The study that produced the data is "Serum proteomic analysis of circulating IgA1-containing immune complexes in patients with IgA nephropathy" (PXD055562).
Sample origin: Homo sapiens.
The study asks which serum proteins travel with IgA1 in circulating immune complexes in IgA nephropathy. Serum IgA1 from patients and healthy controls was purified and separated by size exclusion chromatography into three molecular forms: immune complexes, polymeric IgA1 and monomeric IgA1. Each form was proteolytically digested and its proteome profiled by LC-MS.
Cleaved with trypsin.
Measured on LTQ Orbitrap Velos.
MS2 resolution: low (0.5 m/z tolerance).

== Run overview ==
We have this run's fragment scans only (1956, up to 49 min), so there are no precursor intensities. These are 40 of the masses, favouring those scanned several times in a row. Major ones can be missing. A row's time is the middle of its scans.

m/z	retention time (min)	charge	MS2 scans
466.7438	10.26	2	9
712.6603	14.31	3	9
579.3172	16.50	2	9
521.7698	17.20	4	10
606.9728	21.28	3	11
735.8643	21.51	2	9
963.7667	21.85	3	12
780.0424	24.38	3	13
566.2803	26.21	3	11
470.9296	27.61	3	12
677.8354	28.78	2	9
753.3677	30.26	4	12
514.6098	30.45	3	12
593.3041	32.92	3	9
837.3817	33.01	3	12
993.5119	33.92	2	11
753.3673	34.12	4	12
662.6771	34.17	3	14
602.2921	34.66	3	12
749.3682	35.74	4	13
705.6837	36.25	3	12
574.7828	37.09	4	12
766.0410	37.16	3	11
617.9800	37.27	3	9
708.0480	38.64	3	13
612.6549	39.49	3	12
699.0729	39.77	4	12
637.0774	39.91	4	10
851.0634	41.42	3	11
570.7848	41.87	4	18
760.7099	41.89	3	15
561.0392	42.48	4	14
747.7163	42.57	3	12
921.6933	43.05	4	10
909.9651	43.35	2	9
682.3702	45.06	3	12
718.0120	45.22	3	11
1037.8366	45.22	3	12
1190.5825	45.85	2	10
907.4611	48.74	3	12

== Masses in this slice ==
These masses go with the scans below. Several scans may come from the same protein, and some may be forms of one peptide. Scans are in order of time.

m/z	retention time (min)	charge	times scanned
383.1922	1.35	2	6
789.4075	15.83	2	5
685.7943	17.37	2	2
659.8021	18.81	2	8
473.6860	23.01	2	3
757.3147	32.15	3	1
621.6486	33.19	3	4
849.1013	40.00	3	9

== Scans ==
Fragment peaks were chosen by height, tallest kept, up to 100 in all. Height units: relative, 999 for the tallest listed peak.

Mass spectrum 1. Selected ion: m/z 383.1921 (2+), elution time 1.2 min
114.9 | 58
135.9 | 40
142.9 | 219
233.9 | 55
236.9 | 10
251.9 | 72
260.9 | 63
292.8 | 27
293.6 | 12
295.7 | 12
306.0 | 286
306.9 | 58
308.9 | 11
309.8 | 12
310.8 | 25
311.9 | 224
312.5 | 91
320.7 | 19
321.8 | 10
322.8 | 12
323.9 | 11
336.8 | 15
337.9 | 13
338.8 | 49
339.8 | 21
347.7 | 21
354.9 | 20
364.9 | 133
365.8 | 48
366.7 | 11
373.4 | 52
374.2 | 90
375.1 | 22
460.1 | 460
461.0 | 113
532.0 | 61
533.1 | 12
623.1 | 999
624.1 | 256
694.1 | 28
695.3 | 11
Labelled peaks: {"233.9": "y2 +SK", "460.1": "y4 +PE", "623.1": "y5 +Y", "311.9": "y5(2+)", "694.1": "y6 +A", "347.7": "y6(2+)", "142.9": "b2 +AA", "306.0": "b3 +Y", "532.0": "b5 +PE", "114.9": "a2", "374.2": "prec-H2O(2+)", "135.9": "immonium Y", "461.0": "y4 13C", "533.1": "b5 13C", "624.1": "y5 13C", "695.3": "y6 13C"}
ID: AAYPESK
Match confidence: probable
Source protein: Immunoglobulin heavy constant alpha 1 (IGHA1, P01876)

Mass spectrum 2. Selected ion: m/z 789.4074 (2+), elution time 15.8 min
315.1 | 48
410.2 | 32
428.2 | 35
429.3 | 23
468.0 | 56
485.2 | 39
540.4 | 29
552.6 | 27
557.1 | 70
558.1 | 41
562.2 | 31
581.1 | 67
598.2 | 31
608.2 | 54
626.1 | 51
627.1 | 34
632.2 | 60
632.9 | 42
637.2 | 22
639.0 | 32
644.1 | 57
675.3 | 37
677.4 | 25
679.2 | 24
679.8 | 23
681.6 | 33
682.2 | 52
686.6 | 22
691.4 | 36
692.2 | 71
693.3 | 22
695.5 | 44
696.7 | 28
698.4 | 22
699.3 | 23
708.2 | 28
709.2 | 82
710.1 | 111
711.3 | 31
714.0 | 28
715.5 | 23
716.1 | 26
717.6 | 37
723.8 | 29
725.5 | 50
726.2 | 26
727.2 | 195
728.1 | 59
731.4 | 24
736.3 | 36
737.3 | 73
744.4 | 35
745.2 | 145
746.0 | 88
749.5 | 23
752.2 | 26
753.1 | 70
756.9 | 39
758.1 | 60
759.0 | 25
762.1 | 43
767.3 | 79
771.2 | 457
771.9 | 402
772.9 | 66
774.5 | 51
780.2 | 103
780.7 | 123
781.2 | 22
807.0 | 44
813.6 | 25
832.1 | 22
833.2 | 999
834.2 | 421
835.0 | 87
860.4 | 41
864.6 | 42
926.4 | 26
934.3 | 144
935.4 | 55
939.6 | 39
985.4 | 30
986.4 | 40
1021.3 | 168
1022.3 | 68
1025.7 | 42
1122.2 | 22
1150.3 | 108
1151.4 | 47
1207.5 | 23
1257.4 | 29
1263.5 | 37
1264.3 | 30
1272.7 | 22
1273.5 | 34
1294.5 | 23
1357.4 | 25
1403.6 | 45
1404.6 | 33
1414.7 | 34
Labelled peaks: {"736.3": "y6", "833.2": "y7 +P", "934.3": "y8 +T", "1021.3": "y9 +S", "1150.3": "y10 +E", "1263.5": "y11 +L", "315.1": "b3 +SQV", "428.2": "b4 +L", "557.1": "b5 +E", "745.2": "b7 +ST", "1403.6": "b13", "626.1": "b6-H2O", "727.2": "b7-H2O", "780.2": "prec-H2O(2+)", "834.2": "y7 13C", "935.4": "y8 13C", "1022.3": "y9 13C", "1151.4": "y10 13C", "1404.6": "b13 13C"}
ID: SQVLESTPPPHVMR
Match confidence: secure
Source protein: Inter-alpha-trypsin inhibitor heavy chain H2 (ITIH2, P19823)

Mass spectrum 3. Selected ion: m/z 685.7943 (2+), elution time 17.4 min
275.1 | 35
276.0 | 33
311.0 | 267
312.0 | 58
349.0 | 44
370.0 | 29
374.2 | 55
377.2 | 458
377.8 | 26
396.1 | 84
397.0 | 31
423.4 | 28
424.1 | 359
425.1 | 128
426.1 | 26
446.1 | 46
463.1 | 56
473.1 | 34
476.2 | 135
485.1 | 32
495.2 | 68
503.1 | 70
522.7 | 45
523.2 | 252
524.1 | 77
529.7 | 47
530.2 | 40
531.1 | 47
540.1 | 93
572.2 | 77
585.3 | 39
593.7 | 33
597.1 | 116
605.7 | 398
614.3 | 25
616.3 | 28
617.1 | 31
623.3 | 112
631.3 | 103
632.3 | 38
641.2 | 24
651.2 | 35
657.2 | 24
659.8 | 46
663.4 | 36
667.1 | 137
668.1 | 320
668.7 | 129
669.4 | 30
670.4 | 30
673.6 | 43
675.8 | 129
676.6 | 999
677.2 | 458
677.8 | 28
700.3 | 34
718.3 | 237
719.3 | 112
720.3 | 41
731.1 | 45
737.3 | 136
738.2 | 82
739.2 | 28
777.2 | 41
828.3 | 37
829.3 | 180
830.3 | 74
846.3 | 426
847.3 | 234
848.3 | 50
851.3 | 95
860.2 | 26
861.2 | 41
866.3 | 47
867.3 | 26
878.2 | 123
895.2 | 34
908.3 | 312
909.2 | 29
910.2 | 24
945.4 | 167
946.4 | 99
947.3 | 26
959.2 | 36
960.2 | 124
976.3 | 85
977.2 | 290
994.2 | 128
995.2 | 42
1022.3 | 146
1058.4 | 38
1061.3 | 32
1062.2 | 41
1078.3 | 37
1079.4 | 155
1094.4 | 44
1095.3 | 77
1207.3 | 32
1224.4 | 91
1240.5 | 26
Labelled peaks: {"276.0": "y2 +EK", "377.2": "y3 +T", "476.2": "y4 +V", "623.3": "y5 +F", "737.3": "y6 +N", "851.3": "y7 +N", "908.3": "y8 +G", "1022.3": "y9 +N", "1079.4": "y10 +G", "540.1": "y10(2+)", "605.7": "y11(2+) +M", "349.0": "b4", "463.1": "b5 +N", "895.2": "b9", "994.2": "b10 +V", "1095.3": "b11 +T", "1224.4": "b12 +E", "1061.3": "y10-H2O", "617.1": "b7-NH3", "731.1": "b8-NH3", "878.2": "b9-NH3", "976.3": "b10-H2O", "977.2": "b10-NH3", "1078.3": "b11-NH3", "1207.3": "b12-NH3", "676.6": "prec-H2O(2+)", "738.2": "y6 13C", "909.2": "y8 13C", "995.2": "b10 13C"}
ID: GCMGNGNNFVTEK
Match confidence: secure
Source protein: Protein AMBP (AMBP, P02760)

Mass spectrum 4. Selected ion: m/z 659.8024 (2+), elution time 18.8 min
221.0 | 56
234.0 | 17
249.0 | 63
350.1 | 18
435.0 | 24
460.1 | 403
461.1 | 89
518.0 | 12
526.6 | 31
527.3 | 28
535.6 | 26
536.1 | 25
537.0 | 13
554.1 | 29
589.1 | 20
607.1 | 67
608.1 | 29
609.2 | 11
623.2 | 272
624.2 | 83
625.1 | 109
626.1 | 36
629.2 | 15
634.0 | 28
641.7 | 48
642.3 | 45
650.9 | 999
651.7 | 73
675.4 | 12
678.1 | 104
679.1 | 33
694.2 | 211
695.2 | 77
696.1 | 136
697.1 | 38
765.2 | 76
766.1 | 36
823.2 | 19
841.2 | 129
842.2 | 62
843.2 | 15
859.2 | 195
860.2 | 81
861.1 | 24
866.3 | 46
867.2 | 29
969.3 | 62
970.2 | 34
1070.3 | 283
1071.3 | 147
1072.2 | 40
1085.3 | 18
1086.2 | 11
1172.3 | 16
Relative to scan 1, this peptide measures about 553.22 Da heavier. Shared peaks include scan 1's y2, y4, y5 and y6. Shifted by that mass: that scan's b2 to 696.1 (b7 here), b3 to 859.2 (b8 here), b5 to 1085.3 (b10 here).
Labelled peaks: {"234.0": "y2 +SK", "460.1": "y4 +PE", "623.2": "y5 +Y", "694.2": "y6 +A", "765.2": "y7 +A", "866.3": "y8 +T", "969.3": "y9 +C", "1070.3": "y10 +T", "535.6": "y10(2+)", "249.0": "b2 +TF", "350.1": "b3 +T", "554.1": "b5 +CT", "625.1": "b6 +A", "696.1": "b7 +A", "859.2": "b8 +Y", "1085.3": "b10 +PE", "526.6": "y10-H2O(2+)", "435.0": "b4-H2O", "536.1": "b5-H2O", "607.1": "b6-H2O", "678.1": "b7-H2O", "841.2": "b8-H2O", "221.0": "a2", "650.9": "prec-H2O(2+)", "461.1": "y4 13C", "624.2": "y5 13C", "626.1": "b6 13C", "679.1": "b7-H2O 13C", "695.2": "y6 13C", "697.1": "b7 13C", "766.1": "y7 13C", "842.2": "b8-H2O 13C", "860.2": "b8 13C", "867.2": "y8 13C", "970.2": "y9 13C", "1071.3": "y10 13C", "1086.2": "b10 13C"}
ID: TFTCTAAYPESK
Match confidence: secure
Source protein: Immunoglobulin heavy constant alpha 1 (IGHA1, P01876)

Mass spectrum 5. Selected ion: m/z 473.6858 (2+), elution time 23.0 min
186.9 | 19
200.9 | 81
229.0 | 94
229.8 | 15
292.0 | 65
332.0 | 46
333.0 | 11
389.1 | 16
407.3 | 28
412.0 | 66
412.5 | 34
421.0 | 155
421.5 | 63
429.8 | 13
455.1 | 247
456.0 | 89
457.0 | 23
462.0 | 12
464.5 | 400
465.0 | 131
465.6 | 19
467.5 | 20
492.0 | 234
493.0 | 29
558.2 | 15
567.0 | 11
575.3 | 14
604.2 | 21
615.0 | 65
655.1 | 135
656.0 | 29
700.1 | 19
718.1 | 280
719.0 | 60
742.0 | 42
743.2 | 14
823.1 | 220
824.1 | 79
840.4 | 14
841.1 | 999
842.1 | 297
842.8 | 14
Labelled peaks: {"292.0": "y3 +SVS", "455.1": "y4 +Y", "615.0": "y6 +GC", "718.1": "y7 +C", "229.0": "b2 +DL", "332.0": "b3 +C", "492.0": "b5 +GC", "655.1": "b6 +Y", "742.0": "b7 +S", "841.1": "b8 +V", "823.1": "b8-H2O", "200.9": "a2", "464.5": "prec-H2O(2+)", "456.0": "y4 13C", "493.0": "b5 13C", "656.0": "b6 13C", "719.0": "y7 13C", "743.2": "b7 13C", "824.1": "b8-H2O 13C", "842.1": "b8 13C"}
ID: DLCGCYSVS
Match confidence: secure
Source protein: Immunoglobulin heavy constant alpha 1 (IGHA1, P01876) (or a close relative)

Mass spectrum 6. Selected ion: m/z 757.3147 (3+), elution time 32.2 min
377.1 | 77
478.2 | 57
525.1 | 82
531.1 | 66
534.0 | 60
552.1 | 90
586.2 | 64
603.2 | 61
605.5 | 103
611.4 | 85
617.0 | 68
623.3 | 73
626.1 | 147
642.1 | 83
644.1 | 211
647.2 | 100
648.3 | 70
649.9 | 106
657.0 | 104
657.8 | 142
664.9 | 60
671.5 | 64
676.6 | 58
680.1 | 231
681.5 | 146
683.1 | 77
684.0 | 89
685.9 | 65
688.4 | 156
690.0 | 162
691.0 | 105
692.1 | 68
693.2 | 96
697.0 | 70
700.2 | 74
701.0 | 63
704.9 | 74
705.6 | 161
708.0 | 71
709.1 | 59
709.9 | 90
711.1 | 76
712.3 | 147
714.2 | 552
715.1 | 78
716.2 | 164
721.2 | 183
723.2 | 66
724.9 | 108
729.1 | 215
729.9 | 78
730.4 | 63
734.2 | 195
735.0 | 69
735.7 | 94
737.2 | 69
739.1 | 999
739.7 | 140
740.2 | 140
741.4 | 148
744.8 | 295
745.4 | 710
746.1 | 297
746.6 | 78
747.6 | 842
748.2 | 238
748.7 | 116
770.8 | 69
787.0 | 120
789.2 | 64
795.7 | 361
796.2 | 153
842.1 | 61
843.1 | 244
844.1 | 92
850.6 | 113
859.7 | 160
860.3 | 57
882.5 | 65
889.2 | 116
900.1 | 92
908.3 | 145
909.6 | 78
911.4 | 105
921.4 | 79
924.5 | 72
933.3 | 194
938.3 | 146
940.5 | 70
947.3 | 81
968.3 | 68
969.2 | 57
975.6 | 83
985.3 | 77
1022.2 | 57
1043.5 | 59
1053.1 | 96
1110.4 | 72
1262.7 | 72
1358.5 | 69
Labelled peaks: {"623.3": "y5", "908.3": "y8 +GNN", "685.9": "y13(2+)", "714.2": "y14(2+) +G", "795.7": "y15(2+) +Y", "933.3": "y17(2+) +FQ", "552.1": "b5", "680.1": "b6 +Q", "947.3": "b18(2+)"}
ID: ACETFQYGGCMGNGNNFVTEK
Match confidence: secure
Source protein: Protein AMBP (AMBP, P02760)

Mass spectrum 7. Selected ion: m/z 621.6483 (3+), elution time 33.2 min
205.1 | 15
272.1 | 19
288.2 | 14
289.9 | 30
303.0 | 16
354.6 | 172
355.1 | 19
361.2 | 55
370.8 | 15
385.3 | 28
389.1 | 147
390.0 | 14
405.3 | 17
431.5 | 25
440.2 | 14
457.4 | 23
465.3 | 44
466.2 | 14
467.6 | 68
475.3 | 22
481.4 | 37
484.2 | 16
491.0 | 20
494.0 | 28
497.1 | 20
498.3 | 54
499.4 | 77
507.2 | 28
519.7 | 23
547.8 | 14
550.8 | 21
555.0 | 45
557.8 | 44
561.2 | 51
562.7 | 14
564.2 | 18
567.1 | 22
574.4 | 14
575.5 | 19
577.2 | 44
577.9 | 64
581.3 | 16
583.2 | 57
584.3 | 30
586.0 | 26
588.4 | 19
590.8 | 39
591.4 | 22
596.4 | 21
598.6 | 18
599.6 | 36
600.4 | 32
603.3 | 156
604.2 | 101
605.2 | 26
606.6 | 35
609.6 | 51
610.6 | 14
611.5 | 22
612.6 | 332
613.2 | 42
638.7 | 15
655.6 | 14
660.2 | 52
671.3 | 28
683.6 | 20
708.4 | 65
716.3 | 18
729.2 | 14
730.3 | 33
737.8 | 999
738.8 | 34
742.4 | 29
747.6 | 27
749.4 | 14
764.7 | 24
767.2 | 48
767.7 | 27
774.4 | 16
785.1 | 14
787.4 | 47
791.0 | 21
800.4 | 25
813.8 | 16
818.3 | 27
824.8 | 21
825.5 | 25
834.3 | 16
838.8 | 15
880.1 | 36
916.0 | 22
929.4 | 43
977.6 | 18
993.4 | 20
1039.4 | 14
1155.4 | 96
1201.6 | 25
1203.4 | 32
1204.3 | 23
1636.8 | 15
Labelled peaks: {"385.3": "y3 +IPR", "498.3": "y4 +L", "611.5": "y5 +I", "708.4": "y6 +P", "354.6": "y6(2+)", "596.4": "y10(2+)", "737.8": "y13(2+) +PGE", "289.9": "b3 +GEC", "389.1": "b4 +V", "929.4": "b9", "1155.4": "b11 +PE", "390.0": "b4 13C"}
ID: GECVPGEQEPEPILIPR
Match confidence: secure
Source protein: Protein AMBP (AMBP, P02760)

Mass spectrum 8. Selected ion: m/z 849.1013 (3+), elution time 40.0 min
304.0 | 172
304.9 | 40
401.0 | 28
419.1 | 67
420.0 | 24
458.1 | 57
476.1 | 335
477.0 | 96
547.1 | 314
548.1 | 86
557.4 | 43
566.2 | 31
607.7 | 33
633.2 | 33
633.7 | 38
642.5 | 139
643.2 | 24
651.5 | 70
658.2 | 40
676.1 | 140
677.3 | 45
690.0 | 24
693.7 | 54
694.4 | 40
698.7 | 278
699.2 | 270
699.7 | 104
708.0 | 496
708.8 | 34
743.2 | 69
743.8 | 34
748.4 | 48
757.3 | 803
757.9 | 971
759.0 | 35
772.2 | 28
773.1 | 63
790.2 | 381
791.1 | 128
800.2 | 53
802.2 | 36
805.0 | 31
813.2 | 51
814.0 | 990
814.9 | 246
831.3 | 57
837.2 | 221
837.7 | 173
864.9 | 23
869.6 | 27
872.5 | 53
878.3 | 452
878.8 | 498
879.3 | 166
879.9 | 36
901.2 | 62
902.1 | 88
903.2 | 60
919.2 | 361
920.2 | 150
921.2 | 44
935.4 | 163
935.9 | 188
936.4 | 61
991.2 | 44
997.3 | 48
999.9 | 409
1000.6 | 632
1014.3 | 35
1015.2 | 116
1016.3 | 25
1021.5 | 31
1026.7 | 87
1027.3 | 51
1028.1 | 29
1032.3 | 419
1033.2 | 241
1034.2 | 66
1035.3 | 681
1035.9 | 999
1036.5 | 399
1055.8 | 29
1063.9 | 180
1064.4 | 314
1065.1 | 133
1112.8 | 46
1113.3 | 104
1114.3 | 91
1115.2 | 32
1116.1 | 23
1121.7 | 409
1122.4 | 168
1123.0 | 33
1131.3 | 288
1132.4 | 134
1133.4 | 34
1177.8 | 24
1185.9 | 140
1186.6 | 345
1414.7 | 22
Labelled peaks: no assignments
ID: unassigned

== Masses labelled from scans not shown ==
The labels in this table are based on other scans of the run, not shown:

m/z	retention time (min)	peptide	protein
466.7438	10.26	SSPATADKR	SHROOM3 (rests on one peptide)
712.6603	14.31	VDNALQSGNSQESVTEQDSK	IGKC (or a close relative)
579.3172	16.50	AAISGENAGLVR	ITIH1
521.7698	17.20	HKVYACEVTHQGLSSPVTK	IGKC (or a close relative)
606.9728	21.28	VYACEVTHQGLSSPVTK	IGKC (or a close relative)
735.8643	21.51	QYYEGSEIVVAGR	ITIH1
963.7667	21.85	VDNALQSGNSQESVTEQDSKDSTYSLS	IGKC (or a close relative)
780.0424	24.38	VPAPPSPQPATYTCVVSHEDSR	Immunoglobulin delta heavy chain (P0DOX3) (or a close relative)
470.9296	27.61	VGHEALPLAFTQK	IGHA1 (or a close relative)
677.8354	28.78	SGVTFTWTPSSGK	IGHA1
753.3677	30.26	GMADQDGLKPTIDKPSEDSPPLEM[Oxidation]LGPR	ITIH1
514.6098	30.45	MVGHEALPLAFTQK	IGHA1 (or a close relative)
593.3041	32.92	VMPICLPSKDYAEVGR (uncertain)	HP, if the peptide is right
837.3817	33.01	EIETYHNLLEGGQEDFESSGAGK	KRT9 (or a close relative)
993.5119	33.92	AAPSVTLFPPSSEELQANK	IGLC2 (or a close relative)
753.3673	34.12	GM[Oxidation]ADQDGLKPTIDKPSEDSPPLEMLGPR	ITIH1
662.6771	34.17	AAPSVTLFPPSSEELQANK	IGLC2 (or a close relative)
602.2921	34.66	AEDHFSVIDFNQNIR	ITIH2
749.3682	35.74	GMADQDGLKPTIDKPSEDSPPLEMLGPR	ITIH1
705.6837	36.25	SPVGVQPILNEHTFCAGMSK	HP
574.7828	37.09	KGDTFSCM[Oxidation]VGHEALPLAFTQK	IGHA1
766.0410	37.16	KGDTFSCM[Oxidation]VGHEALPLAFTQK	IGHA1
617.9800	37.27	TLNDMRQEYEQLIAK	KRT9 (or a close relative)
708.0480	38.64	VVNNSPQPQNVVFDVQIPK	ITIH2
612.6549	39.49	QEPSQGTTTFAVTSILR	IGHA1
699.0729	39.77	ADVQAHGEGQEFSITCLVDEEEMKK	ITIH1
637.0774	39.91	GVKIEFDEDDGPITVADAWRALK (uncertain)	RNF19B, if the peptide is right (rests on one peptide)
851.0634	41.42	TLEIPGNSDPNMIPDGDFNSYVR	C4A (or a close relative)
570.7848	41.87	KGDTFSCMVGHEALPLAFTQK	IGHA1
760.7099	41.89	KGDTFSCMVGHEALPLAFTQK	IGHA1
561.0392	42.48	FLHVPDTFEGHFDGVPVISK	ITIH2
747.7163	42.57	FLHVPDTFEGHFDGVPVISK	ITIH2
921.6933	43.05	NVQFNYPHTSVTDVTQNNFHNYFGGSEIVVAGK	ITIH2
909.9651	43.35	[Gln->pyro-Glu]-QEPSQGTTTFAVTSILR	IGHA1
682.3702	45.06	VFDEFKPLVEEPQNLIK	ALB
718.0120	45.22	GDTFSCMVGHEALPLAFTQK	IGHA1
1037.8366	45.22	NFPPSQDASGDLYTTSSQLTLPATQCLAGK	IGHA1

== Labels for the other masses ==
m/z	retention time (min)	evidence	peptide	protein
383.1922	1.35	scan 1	AAYPESK	IGHA1
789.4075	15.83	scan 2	SQVLESTPPPHVMR	ITIH2
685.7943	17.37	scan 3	GCMGNGNNFVTEK	AMBP
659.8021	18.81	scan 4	TFTCTAAYPESK	IGHA1
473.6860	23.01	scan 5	DLCGCYSVS	IGHA1 (or a close relative)
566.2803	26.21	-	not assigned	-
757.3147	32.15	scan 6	ACETFQYGGCMGNGNNFVTEK	AMBP
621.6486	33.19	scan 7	GECVPGEQEPEPILIPR	AMBP
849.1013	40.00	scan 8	not assigned	-
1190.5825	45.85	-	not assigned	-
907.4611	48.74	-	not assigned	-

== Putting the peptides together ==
- Scans 1, 4 and 5: 3 peptides of Immunoglobulin heavy constant alpha 1 (IGHA1, P01876). These scans cover residues 178-186 and 201-212 of its 398 residues. 1 of the peptides could also come from a close relative.
- Scans 3, 6 and 7: 3 peptides of Protein AMBP (AMBP, P02760). These scans cover residues 186-202 and 255-275 of its 352 residues.